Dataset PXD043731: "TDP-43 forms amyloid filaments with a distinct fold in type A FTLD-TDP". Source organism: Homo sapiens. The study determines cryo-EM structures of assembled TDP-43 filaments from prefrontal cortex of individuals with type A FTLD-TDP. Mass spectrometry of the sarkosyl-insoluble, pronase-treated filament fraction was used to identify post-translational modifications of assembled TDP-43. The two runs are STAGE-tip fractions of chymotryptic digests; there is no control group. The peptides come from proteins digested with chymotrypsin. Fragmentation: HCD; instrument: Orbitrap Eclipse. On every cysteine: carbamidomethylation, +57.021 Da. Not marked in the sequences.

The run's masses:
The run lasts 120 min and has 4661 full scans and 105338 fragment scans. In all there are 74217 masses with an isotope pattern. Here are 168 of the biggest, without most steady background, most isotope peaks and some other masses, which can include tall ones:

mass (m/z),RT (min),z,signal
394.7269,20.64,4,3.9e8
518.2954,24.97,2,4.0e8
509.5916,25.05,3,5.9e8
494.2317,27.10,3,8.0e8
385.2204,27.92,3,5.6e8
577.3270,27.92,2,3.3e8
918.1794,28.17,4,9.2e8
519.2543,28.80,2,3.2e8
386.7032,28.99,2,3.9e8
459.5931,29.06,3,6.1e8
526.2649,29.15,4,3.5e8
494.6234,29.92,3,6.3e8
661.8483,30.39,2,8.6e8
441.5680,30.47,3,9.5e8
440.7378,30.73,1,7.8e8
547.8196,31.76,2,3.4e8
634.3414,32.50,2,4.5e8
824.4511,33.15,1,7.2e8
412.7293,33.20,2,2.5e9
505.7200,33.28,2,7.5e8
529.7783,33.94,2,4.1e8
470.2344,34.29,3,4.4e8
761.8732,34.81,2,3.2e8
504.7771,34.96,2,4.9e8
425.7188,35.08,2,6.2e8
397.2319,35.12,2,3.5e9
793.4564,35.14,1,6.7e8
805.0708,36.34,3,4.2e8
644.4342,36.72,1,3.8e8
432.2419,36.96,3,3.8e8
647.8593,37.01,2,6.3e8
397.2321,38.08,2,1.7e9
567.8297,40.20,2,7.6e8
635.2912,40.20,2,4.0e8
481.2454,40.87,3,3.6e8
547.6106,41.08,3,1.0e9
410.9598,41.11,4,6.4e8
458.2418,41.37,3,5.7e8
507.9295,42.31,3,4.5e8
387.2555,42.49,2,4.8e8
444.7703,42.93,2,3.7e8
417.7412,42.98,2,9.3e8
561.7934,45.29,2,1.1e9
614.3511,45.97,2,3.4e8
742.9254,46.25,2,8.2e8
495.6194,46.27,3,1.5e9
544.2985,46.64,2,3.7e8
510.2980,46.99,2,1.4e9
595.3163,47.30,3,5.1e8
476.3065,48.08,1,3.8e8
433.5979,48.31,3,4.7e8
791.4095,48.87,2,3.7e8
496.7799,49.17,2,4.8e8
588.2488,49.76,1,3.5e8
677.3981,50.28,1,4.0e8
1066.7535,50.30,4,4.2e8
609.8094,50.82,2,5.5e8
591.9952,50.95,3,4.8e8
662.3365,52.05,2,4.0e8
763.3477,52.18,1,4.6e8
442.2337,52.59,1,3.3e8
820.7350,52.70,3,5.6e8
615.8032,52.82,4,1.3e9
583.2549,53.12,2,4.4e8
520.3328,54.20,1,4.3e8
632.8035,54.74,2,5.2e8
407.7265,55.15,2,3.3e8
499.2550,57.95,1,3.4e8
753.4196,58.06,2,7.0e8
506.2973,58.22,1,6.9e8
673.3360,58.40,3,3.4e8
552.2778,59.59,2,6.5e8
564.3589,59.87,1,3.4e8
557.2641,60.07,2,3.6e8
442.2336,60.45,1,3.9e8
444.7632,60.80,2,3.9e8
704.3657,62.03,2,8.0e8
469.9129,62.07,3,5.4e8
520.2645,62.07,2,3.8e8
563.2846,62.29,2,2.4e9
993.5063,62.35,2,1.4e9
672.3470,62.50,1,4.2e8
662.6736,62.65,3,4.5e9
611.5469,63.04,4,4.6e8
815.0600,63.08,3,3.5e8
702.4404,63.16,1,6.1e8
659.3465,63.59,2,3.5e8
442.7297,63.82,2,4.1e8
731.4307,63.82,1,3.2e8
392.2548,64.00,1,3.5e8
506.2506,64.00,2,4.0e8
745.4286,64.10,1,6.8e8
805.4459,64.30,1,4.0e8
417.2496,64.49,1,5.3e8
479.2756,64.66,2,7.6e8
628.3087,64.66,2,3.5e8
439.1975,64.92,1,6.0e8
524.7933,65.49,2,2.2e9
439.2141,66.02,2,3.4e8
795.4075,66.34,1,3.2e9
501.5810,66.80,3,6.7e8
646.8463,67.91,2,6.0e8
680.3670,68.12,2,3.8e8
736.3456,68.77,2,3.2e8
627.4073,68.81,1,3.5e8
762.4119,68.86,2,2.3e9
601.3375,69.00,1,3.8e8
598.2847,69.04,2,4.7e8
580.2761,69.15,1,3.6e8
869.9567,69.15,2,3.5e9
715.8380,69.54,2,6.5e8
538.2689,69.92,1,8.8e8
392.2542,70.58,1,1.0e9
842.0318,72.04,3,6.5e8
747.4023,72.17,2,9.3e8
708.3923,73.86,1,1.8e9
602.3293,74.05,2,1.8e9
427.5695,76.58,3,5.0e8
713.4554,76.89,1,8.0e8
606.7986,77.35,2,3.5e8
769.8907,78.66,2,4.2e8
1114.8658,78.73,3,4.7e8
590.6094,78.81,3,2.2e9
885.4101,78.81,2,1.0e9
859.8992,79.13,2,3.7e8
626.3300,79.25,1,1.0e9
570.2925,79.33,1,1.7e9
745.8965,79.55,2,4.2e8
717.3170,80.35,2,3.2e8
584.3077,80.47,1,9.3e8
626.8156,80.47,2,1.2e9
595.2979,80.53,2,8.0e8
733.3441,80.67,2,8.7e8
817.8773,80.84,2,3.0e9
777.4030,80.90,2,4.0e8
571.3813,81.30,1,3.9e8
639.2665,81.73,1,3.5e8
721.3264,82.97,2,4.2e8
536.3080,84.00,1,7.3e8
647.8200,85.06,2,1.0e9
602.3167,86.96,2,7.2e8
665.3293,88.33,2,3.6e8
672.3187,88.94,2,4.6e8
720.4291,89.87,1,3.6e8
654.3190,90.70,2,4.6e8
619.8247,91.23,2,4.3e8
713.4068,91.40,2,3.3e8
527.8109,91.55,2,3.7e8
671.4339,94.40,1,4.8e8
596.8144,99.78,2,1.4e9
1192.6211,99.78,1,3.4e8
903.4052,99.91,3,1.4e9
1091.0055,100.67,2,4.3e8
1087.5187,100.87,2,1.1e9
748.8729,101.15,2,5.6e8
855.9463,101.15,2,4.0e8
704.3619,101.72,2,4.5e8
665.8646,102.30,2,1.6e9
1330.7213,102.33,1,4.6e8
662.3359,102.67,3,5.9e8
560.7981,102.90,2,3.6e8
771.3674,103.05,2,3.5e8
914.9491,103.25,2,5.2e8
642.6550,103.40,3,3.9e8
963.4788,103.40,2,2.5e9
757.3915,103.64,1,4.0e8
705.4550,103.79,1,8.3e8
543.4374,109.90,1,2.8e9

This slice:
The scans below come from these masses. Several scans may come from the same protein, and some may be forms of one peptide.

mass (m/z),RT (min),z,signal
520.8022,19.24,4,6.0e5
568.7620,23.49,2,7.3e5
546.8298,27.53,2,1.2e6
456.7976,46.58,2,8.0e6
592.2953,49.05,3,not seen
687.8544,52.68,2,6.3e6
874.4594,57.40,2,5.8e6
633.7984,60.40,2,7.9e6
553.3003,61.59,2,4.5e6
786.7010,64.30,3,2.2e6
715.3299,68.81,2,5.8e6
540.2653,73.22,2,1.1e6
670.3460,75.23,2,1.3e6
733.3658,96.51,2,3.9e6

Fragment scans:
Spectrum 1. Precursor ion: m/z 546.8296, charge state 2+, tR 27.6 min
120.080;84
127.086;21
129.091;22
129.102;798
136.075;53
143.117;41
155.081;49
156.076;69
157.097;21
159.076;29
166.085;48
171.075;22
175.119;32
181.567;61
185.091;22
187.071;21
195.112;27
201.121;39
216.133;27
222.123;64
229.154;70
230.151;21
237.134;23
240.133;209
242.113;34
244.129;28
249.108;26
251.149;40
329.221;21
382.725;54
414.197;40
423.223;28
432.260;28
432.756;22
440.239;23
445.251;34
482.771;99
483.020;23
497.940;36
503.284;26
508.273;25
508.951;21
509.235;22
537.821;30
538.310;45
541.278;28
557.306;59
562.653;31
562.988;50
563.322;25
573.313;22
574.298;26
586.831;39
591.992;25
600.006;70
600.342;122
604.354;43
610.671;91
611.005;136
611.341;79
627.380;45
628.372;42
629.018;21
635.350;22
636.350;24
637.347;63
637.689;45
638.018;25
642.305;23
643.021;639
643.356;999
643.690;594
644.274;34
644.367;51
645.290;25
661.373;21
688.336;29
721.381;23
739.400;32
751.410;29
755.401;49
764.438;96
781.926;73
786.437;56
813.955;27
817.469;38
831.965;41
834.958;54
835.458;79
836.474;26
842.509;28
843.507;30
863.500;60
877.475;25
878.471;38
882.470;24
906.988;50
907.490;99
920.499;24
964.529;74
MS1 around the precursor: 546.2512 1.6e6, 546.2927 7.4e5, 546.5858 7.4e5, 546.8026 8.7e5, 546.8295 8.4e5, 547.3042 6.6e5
Possible peptides:
  KTVHERIPL (confidence 90%)
From: Rap1 GTPase-activating protein 2 (RAP1GAP2, Q684P5)
Fragment annotation: y2+ 229.154, b2+ 230.151, b3+ 329.221, y6++ 382.725, y7++ 432.260, b7++ 432.756, prec-H2O++ 537.821, prec-NH3++ 538.310, y5+ 627.380, b6+ 751.410, y6+ 764.438, y7+ 863.500

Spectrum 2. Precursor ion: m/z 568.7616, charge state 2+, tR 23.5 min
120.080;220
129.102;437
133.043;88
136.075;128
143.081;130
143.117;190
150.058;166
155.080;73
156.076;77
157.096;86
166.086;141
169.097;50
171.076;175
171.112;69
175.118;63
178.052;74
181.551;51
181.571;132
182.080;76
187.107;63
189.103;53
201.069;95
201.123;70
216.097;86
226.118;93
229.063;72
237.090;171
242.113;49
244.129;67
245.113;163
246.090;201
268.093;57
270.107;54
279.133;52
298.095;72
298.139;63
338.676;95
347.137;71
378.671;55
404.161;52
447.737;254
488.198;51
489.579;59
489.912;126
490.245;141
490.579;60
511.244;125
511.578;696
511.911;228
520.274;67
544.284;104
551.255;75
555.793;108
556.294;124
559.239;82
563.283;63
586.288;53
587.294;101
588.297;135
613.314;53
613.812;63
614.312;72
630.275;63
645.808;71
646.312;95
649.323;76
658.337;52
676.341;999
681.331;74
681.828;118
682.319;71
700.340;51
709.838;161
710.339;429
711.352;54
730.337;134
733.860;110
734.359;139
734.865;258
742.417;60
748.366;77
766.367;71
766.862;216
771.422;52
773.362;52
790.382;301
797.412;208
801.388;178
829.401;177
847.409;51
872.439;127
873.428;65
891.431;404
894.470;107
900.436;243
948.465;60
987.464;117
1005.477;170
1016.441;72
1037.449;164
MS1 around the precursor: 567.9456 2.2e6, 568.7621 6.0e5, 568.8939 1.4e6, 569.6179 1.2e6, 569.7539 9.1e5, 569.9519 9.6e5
Possible peptides:
  MNTNPSRGPY (confidence 99%)
From: Large ribosomal subunit protein uL13 (RPL13A, P40429)
Fragment annotation: immonium Y 136.075, y1+ 182.080, b2-NH3+ 229.063, b2+ 246.090, y2+ 279.133, y6++ 338.676, b3+ 347.137, y6+ 676.341, y7-NH3+ 773.362, y7+ 790.382, y8+ 891.431, y9-H2O+ 987.464, y9+ 1005.477

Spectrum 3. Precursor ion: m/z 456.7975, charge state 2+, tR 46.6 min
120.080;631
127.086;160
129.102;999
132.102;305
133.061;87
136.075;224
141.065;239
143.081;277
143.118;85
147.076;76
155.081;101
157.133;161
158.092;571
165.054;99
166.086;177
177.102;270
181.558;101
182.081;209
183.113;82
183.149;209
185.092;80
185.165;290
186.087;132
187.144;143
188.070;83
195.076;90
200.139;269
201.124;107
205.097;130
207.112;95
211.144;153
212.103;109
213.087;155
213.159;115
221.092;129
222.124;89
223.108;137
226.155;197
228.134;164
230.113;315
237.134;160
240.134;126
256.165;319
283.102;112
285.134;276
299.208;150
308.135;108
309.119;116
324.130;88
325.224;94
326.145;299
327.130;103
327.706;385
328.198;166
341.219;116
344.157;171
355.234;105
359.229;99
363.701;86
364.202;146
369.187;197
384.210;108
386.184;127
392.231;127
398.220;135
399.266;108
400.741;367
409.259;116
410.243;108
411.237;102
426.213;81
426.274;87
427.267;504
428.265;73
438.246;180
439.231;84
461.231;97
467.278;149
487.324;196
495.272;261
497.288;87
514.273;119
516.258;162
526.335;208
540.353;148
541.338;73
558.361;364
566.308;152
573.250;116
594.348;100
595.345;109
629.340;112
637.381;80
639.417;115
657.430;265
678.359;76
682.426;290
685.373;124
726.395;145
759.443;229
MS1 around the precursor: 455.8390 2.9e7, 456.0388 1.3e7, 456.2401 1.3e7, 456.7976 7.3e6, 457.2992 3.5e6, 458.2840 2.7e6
Possible peptides:
  AAIVAKQVL (confidence 90%)
From: Large ribosomal subunit protein uL13 (RPL13A, P40429)
Fragment annotation: y1+ 132.102, b2+ 143.081, y2-H2O+ 213.159, b3+ 256.165, y3-H2O+ 341.219, b4+ 355.234, y3+ 359.229, b5+ 426.274, y4+ 487.324, y5-NH3+ 541.338, y5+ 558.361, y6+ 657.430, b7+ 682.426

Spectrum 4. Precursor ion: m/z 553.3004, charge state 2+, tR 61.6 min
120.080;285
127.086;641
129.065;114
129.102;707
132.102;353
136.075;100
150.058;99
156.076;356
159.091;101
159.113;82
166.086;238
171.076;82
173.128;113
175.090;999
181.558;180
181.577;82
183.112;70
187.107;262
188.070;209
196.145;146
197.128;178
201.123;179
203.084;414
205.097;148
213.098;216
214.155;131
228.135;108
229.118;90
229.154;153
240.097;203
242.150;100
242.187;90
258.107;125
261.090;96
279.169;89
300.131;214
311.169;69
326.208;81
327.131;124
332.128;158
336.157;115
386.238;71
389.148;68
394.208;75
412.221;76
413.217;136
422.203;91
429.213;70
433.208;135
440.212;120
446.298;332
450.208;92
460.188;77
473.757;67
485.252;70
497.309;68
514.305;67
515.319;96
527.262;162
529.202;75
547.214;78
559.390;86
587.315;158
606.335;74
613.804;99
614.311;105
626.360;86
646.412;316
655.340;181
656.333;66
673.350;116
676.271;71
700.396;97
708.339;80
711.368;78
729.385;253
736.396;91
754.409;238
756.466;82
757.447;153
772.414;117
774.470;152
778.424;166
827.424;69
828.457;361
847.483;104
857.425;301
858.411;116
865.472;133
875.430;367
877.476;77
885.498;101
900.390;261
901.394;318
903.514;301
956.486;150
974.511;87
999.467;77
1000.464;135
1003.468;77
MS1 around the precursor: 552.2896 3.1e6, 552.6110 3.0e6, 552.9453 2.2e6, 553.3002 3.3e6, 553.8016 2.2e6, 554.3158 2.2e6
Possible peptides:
  AMEQSIKSVL (confidence 99%)
From: Poly(U)-binding-splicing factor PUF60 (PUF60, Q9UHX1)
Fragment annotation: y1+ 132.102, a2+ 175.090, b2+ 203.084, b3+ 332.128, int MEQ 389.148, b8-H2O++ 429.213, y4+ 446.298, b4+ 460.188, b5-H2O+ 529.202, b5+ 547.214, y5+ 559.390, y6+ 646.412, y7-H2O+ 756.466, y7-NH3+ 757.447, y7+ 774.470, b8-H2O+ 857.425, b8-NH3+ 858.411, b8+ 875.430, y8-H2O+ 885.498, y8+ 903.514, b9-H2O+ 956.486, b9+ 974.511

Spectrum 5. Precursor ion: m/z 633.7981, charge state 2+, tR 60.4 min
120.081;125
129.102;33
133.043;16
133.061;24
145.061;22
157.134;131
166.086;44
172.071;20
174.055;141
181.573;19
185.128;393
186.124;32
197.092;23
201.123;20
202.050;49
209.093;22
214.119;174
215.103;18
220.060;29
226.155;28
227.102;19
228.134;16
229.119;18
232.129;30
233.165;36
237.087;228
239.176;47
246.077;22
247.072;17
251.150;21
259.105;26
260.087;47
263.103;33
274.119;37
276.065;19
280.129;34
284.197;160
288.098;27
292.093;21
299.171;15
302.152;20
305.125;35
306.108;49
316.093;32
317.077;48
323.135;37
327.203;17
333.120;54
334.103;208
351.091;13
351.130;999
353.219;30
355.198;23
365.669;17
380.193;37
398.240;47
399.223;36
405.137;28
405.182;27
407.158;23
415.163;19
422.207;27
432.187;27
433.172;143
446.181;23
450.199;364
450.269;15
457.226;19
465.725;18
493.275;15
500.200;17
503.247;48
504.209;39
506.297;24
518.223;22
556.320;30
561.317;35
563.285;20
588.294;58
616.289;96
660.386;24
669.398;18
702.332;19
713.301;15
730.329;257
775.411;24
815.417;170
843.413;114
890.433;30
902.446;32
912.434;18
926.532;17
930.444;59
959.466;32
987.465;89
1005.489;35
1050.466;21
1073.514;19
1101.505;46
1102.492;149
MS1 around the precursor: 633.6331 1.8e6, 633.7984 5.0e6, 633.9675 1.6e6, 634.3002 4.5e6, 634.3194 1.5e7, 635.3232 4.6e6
Possible peptides:
  RCEGINISGNF (confidence 99%)
From: Large ribosomal subunit protein uL13 (RPL13A, P40429)
Fragment annotation: immonium F 120.081, immonium C(cam) 133.043, y1+ 166.086, y2-NH3+ 263.103, y2+ 280.129, b6++ 365.669, y4-NH3+ 407.158, b7++ 422.207, b3+ 446.181, b8++ 465.725, a5+ 588.294, b5+ 616.289, a6+ 702.332, b6-NH3+ 713.301, b6+ 730.329, a7+ 815.417, b7+ 843.413, a8+ 902.446, b8-H2O+ 912.434, b8+ 930.444, a9+ 959.466, b9+ 987.465, a10+ 1073.514, b10+ 1101.505

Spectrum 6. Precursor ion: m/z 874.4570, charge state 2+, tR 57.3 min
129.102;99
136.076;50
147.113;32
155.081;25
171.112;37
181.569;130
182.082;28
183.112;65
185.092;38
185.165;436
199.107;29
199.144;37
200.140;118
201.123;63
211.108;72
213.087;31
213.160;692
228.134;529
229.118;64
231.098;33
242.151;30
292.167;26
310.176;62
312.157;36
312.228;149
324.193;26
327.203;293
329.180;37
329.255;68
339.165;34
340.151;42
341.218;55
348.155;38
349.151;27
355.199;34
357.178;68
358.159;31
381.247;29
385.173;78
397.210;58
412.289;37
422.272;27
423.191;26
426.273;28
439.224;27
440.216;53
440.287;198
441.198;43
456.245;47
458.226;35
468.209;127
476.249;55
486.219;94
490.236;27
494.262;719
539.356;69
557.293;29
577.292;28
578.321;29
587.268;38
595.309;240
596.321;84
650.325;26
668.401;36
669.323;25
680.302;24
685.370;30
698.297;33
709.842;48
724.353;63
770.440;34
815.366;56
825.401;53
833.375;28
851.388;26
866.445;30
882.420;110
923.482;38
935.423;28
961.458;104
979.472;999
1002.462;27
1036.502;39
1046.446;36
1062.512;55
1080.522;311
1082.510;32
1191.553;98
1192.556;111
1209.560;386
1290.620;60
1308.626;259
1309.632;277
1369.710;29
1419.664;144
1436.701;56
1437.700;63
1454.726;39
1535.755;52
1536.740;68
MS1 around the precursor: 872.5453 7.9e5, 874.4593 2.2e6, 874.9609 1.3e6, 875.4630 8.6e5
Possible peptides:
  IVVQVETPGTETPSYK (confidence 99%)
From: Rap1 GTPase-activating protein 2 (RAP1GAP2, Q684P5)
Fragment annotation: y1-H2O+ 129.102, immonium Y 136.076, y1+ 147.113, int PG 155.081, int TP-CO 171.112, int PS 185.092, a2+ 185.165, int TP 199.107, int VV 199.144, int VQ-CO 200.140, int VE-CO 201.123, int VE-H2O 211.108, int ET-H2O 213.087, b2+ 213.160, int VQ 228.134, int VE 229.118, int ET 231.098, y2-H2O+ 292.167, y2+ 310.176, b3+ 312.228, int VVQ 327.203, int QVE-H2O 339.165, int PSY 348.155, int QVE 357.178, int ETPG 385.173, y3+ 397.210, a4+ 412.289, b4-H2O+ 422.272, int VVQV 426.273, b4+ 440.287, int VQVE 456.245, int QVET 458.226, y4-H2O+ 476.249, int PGTET 486.219, y9++ 490.236, y4+ 494.262, b5+ 539.356, y5-H2O+ 577.292, y5+ 595.309, b6+ 668.401, y13-H2O++ 709.842, y6+ 724.353, y7+ 825.401, y8+ 882.420, y9-H2O+ 961.458, y9+ 979.472, y10-H2O+ 1062.512, y10+ 1080.522, y11-H2O+ 1191.553, y11-H2O+ isotope 1192.556, y11+ 1209.560, y12-H2O+ 1290.620, y12+ 1308.626, y12+ isotope 1309.632, y13-NH3+ 1419.664, y13+ 1436.701, y13+ isotope 1437.700, y14+ 1535.755

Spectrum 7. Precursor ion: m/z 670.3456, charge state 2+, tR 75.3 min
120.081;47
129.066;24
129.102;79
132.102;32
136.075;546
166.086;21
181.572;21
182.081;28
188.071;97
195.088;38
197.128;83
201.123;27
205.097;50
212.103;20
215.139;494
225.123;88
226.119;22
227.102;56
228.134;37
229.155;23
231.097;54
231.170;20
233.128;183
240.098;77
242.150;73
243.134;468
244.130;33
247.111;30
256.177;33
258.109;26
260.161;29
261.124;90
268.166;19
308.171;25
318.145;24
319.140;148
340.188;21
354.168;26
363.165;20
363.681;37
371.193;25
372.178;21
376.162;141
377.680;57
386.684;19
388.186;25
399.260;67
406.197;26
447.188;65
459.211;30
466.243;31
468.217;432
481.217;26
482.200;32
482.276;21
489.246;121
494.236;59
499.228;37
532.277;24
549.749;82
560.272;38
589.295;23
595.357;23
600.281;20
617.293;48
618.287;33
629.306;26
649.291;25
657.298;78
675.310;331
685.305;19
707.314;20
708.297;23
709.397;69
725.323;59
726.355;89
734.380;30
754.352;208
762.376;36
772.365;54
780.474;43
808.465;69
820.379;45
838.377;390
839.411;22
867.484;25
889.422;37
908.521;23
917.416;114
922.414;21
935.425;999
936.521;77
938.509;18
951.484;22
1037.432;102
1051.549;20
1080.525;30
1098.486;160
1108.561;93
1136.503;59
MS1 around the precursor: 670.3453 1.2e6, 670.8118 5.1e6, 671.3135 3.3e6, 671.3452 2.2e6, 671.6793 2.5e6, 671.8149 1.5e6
Possible peptides:
  QQQNPELIEQL (confidence 85%)
From: Small glutamine-rich tetratricopeptide repeat-containing protein alpha (SGTA, O43765) (or a close relative)
Fragment annotation: y1+ 132.102, b2-NH3+ 240.098, y2-H2O+ 242.150, y2-NH3+ 243.134, y2+ 260.161, y3-H2O+ 371.193, y3-NH3+ 372.178, b4-H2O+ 481.217, b4-NH3+ 482.200, b4+ 499.228, b6-H2O+ 707.314, b6-NH3+ 708.297, b6+ 725.323, b8+ 951.484, b9+ 1080.525

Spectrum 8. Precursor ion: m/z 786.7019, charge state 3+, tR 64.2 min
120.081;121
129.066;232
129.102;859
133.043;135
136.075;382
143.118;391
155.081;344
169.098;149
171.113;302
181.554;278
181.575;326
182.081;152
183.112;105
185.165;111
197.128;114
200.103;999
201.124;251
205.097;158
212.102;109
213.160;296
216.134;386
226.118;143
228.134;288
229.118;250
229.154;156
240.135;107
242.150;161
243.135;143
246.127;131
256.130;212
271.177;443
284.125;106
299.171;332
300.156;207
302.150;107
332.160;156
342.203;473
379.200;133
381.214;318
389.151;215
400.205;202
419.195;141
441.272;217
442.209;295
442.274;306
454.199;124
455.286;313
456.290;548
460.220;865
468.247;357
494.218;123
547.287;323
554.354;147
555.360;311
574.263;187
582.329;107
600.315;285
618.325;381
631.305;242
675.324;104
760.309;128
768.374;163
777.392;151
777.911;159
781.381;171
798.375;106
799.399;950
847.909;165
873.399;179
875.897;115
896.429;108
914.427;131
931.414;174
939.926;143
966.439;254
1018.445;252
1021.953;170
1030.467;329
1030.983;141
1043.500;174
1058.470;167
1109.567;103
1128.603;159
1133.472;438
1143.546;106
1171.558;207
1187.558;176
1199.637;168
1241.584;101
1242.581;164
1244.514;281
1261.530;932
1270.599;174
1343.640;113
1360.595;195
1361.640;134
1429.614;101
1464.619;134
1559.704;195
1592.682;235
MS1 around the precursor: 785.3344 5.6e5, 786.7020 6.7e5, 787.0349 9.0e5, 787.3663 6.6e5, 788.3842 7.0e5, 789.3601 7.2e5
Possible peptides:
  AGAVQDCERAICIDPAYSKAY (confidence 99%)
From: Small glutamine-rich tetratricopeptide repeat-containing protein alpha (SGTA, O43765)
Fragment annotation: b2+ 129.066, immonium C(cam) 133.043, immonium Y 136.075, y1+ 182.081, b3+ 200.103, int GAV 228.134, a4+ 271.177, int DPA 284.125, b4+ 299.171, int PAY 332.160, int YSK 379.200, y3+ 381.214, int CID 389.151, y7++ 400.205, int PAYS 419.195, y4+ 468.247, b9++ 494.218, int PAYSK 547.287, int PAYSKA 618.325, y5+ 631.305, y7-H2O+ 781.381, y7+ 799.399, y8-H2O+ 896.429, y8+ 914.427, y16++ 966.439, y17-NH3++ 1021.953, y17++ 1030.467, b10+ 1058.470, b11+ 1171.558, y10+ 1187.558, b14+ 1559.704

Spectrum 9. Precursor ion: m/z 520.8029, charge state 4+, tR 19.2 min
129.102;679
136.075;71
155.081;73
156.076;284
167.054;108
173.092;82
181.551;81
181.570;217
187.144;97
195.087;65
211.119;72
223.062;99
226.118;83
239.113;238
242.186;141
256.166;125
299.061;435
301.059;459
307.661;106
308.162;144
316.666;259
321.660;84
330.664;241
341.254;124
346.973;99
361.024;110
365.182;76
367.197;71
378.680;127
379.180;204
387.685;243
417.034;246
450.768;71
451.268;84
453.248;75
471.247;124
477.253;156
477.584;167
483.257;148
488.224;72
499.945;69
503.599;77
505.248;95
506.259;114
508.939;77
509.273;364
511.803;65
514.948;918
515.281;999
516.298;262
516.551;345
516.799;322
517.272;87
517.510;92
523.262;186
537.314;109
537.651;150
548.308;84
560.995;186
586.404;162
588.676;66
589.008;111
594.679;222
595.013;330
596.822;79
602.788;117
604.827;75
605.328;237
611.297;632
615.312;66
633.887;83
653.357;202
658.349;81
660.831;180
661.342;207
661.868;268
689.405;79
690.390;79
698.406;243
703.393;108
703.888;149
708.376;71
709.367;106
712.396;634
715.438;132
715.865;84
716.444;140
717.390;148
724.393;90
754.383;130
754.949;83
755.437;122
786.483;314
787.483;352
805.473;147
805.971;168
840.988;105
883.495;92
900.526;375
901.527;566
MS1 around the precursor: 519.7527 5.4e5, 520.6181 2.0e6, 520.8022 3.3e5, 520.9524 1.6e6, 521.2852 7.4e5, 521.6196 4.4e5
Possible peptides:
  QAVTATLEEKRKEKAKIH (confidence 85%)
From: Large ribosomal subunit protein uL13 (RPL13A, P40429) (or a close relative)
Fragment annotation: y1+ 156.076, y4-NH3+ 451.268, b5-H2O+ 453.248, prec-H2O++++ 516.298, prec-NH3++++ 516.551, prec-NH3++++ isotope 516.799, y13+++ 537.314, y13+++ isotope 537.651, y14+++ 560.995, y15+++ 594.679, y15+++ isotope 595.013, b11-H2O++ 605.328, y10++ 633.887, y11-H2O++ 689.405, y11++ 698.406, y12++ 754.949, y13++ 805.473, y13++ isotope 805.971, y14++ 840.988

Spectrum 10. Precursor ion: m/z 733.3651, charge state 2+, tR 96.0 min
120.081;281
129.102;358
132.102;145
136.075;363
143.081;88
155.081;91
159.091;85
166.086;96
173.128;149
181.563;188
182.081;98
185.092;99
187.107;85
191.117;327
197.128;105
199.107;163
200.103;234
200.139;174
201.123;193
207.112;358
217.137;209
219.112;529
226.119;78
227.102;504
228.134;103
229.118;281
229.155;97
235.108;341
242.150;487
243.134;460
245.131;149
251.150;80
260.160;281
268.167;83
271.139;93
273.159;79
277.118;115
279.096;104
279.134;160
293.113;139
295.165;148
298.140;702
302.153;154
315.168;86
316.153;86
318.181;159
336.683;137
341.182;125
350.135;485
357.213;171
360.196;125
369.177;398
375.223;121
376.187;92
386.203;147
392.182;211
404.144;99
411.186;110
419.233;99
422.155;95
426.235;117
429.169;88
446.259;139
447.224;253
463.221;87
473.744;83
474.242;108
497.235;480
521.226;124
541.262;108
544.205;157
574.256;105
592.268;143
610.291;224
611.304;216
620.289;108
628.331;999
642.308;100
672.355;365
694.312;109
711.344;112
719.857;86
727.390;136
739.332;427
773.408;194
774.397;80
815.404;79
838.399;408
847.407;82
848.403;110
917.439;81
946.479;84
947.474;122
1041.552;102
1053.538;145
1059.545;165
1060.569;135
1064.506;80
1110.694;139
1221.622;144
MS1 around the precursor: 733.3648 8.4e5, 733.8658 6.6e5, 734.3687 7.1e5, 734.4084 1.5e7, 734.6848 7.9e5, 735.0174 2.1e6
Possible peptides:
  AFVEYEVPEAAQL (confidence 99%)
From: Poly(U)-binding-splicing factor PUF60 (PUF60, Q9UHX1)
Fragment annotation: immonium F 120.081, y1+ 132.102, immonium Y 136.075, a2+ 191.117, b2+ 219.112, y2-H2O+ 242.150, y2-NH3+ 243.134, y2+ 260.160, int AAQ 271.139, int PEA 298.140, b3+ 318.181, int PEAA 369.177, int FVE 376.187, int VEY 392.182, int EYE-H2O 404.144, int EYE 422.155, b4+ 447.224, int PEAAQ 497.235, int VEYE 521.226, b5-H2O+ 592.268, b5+ 610.291, y6-NH3+ 611.304, y6+ 628.331, y7+ 727.390, b6+ 739.332, b7+ 838.399, b8-H2O+ 917.439, b9+ 1064.506

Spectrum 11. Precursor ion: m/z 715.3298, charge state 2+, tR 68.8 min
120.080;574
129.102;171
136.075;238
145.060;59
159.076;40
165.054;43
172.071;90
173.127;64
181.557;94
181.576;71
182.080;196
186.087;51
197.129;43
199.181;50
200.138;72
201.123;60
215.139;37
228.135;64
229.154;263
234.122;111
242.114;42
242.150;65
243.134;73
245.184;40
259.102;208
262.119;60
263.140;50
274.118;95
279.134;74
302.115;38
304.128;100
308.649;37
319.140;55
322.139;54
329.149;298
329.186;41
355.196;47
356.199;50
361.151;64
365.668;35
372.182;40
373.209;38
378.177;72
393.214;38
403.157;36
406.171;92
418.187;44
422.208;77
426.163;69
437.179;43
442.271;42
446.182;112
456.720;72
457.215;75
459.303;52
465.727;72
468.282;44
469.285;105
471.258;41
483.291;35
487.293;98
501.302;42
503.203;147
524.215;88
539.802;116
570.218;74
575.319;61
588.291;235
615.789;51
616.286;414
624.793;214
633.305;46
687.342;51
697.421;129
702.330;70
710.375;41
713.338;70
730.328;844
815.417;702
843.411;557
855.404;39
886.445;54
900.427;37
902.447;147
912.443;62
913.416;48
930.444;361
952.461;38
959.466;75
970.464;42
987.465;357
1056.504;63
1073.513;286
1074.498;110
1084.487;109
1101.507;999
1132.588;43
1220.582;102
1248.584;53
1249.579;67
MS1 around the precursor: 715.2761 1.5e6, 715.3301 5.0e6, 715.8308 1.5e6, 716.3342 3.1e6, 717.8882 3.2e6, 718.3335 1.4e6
Compared with scan 5, this peptide measures about 163.06 Da heavier. Shared peaks include that scan's b6+, b6++, b7+, b7++, b8+, b8++, b9+ and b10+. Shifted by that mass: that scan's y1+ to 329.149 (y2+ here).
Possible peptides:
  RCEGINISGNFY (confidence 99%)
From: Large ribosomal subunit protein uL13 (RPL13A, P40429)
Fragment annotation: immonium F 120.080, immonium Y 136.075, int SG 145.060, int GN 172.071, int IS-CO 173.127, y1+ 182.080, int IN-CO 200.138, int IS 201.123, int IN 228.135, int NF-CO 234.122, int SGN 259.102, int NF 262.119, int GNF 319.140, y2+ 329.149, b6++ 365.668, int SGNF 406.171, a3+ 418.187, b7++ 422.208, y3-NH3+ 426.163, b3+ 446.182, b8-H2O++ 456.720, b8-NH3++ 457.215, b8++ 465.727, b4+ 503.203, y5-NH3+ 570.218, a5+ 588.291, b11-H2O++ 615.789, b5+ 616.286, b11++ 624.793, a6+ 702.330, b6+ 730.328, a7+ 815.417, b7+ 843.411, a8+ 902.447, b8-NH3+ 913.416, b8+ 930.444, a9+ 959.466, b9+ 987.465, a10+ 1073.513, b10-NH3+ 1084.487, b10+ 1101.507, a11+ 1220.582, b11+ 1248.584, b11+ isotope 1249.579

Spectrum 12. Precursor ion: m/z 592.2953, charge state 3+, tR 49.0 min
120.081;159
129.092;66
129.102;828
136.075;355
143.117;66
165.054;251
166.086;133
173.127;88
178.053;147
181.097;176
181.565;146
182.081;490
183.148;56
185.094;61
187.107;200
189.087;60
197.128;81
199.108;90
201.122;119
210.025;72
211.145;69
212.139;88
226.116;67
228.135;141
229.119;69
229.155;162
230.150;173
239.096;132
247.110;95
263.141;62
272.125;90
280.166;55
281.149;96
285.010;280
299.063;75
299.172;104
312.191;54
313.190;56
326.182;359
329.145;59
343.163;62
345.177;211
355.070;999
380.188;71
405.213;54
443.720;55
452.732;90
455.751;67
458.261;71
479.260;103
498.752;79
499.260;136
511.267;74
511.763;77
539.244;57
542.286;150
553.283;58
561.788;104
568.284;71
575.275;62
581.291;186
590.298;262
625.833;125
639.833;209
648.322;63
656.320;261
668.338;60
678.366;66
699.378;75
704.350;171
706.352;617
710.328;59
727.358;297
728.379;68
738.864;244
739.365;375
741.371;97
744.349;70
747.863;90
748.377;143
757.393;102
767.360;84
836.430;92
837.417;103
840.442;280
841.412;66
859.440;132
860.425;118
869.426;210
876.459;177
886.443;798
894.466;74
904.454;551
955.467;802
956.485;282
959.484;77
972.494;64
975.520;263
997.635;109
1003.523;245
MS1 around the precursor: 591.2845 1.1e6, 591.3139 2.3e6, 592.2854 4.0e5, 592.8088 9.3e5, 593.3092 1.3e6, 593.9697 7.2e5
Possible peptides:
  RGGLDVTHGQTGVESVY (confidence 99%)
From: Rap1 GTPase-activating protein 2 (RAP1GAP2, Q684P5)
Fragment annotation: immonium Y 136.075, y1+ 182.081, y2-H2O+ 263.141, y2+ 281.149, b5+ 499.260, b10++ 511.267, b11-NH3++ 553.283, b11++ 561.788, b12-H2O++ 581.291, b12++ 590.298, b13++ 639.833, b7+ 699.378, b14++ 704.350, b15-H2O++ 738.864, b15-NH3++ 739.365, y14-NH3++ 744.349, b15++ 747.863, b8+ 836.430, b10-H2O+ 1003.523

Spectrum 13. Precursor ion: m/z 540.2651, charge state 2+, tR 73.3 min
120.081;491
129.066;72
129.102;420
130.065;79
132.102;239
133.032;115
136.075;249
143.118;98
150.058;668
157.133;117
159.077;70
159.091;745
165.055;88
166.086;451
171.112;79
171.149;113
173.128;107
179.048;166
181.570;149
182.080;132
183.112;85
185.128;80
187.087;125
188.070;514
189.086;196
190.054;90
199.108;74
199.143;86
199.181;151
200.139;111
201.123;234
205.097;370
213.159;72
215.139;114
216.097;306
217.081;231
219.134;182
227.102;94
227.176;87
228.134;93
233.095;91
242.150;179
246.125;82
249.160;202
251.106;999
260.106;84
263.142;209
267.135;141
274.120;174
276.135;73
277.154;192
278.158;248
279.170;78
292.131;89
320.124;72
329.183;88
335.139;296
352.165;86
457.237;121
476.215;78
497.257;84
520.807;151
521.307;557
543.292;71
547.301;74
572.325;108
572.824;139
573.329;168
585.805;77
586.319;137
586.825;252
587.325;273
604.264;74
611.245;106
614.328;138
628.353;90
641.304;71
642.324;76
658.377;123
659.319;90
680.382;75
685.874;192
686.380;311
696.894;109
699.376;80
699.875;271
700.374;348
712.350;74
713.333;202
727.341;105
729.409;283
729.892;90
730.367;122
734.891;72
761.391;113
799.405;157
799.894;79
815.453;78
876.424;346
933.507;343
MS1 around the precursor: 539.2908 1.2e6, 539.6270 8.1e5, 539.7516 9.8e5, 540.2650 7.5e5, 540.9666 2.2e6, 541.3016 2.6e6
Possible peptides:
  TNLQMAAVTM (confidence 99%)
From: Poly(U)-binding-splicing factor PUF60 (PUF60, Q9UHX1)
Fragment annotation: y1+ 150.058, b2+ 216.097, y2-H2O+ 233.095, y2+ 251.106, b3+ 329.183, b4+ 457.237, b6-H2O+ 641.304, b6+ 659.319, b7-H2O+ 712.350, b7-NH3+ 713.333

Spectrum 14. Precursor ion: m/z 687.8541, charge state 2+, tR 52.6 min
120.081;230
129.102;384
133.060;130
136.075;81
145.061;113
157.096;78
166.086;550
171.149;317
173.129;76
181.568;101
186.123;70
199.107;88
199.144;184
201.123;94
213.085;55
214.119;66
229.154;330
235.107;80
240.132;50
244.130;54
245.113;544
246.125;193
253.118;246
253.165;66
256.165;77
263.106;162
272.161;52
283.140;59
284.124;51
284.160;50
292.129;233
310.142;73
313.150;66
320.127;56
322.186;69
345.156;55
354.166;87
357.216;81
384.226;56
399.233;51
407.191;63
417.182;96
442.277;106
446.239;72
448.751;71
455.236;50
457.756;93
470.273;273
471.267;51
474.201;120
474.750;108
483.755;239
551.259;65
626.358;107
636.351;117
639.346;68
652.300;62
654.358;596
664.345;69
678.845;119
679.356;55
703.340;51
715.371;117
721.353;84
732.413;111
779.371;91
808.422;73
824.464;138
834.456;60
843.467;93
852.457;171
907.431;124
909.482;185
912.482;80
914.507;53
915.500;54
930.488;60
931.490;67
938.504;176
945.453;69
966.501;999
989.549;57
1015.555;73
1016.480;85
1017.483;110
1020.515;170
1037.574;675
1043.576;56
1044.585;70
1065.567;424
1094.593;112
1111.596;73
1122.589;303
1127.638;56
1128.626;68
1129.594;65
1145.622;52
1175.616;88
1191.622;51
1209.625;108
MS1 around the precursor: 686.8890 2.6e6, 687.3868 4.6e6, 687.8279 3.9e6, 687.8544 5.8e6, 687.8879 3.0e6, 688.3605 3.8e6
Possible peptides:
  LREAPSPTGGVGSF (confidence 99%)
From: Small glutamine-rich tetratricopeptide repeat-containing protein alpha (SGTA, O43765)
Fragment annotation: immonium F 120.081, int GV-CO 129.102, int GS 145.061, int GV 157.096, y1+ 166.086, int PT 199.107, int GGV 214.119, y2-H2O+ 235.107, int VGS 244.130, y2+ 253.118, b2-NH3+ 253.165, y3-H2O+ 292.129, y3+ 310.142, int PTGG 313.150, b3+ 399.233, a4+ 442.277, b9-H2O++ 446.239, b4+ 470.273, b10-H2O++ 474.750, b10++ 483.755, a6+ 626.358, b6-H2O+ 636.351, b6+ 654.358, prec-H2O++ 678.845, y8-H2O+ 703.340, y8+ 721.353, a8+ 824.464, b8-H2O+ 834.456, b8+ 852.457, b9+ 909.482, a10+ 938.504, b10+ 966.501, a11+ 1037.574, b11+ 1065.567, a12+ 1094.593, b12+ 1122.589, b13-H2O+ 1191.622, b13+ 1209.625

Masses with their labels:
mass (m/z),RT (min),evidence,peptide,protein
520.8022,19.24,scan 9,QAVTATLEEKRKEKAKIH,RPL13A (or a close relative)
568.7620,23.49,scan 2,MNTNPSRGPY,RPL13A
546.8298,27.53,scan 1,KTVHERIPL,RAP1GAP2
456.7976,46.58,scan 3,AAIVAKQVL,RPL13A
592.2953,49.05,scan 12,RGGLDVTHGQTGVESVY,RAP1GAP2
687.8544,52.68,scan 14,LREAPSPTGGVGSF,SGTA
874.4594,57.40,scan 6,IVVQVETPGTETPSYK,RAP1GAP2
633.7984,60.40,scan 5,RCEGINISGNF,RPL13A
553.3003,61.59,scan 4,AMEQSIKSVL,PUF60
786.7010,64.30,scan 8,AGAVQDCERAICIDPAYSKAY,SGTA
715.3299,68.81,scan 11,RCEGINISGNFY,RPL13A
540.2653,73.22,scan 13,TNLQMAAVTM,PUF60
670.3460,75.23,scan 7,QQQNPELIEQL,SGTA (or a close relative)
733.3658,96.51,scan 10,AFVEYEVPEAAQL,PUF60

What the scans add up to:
- Scans 1, 6 and 12: 3 peptides of Rap1 GTPase-activating protein 2 (RAP1GAP2, Q684P5). These scans cover residues 203-211, 307-323 and 385-400 of its 730 residues.
- Scans 2, 3, 5, 9 and 11: 5 peptides of Large ribosomal subunit protein uL13 (RPL13A, P40429). These scans cover residues 20-28, 37-48, 62-71 and 150-167 of its 203 residues. 1 of the peptides could also come from a close relative.
- Scans 4, 10 and 13: 3 peptides of Poly(U)-binding-splicing factor PUF60 (PUF60, Q9UHX1). These scans cover residues 74-83, 96-105 and 173-185 of its 559 residues.
- Scans 7, 8 and 14: 3 peptides of Small glutamine-rich tetratricopeptide repeat-containing protein alpha (SGTA, O43765). These scans cover residues 142-162, 206-219 and 285-295 of its 313 residues. 1 of the peptides could also come from a close relative.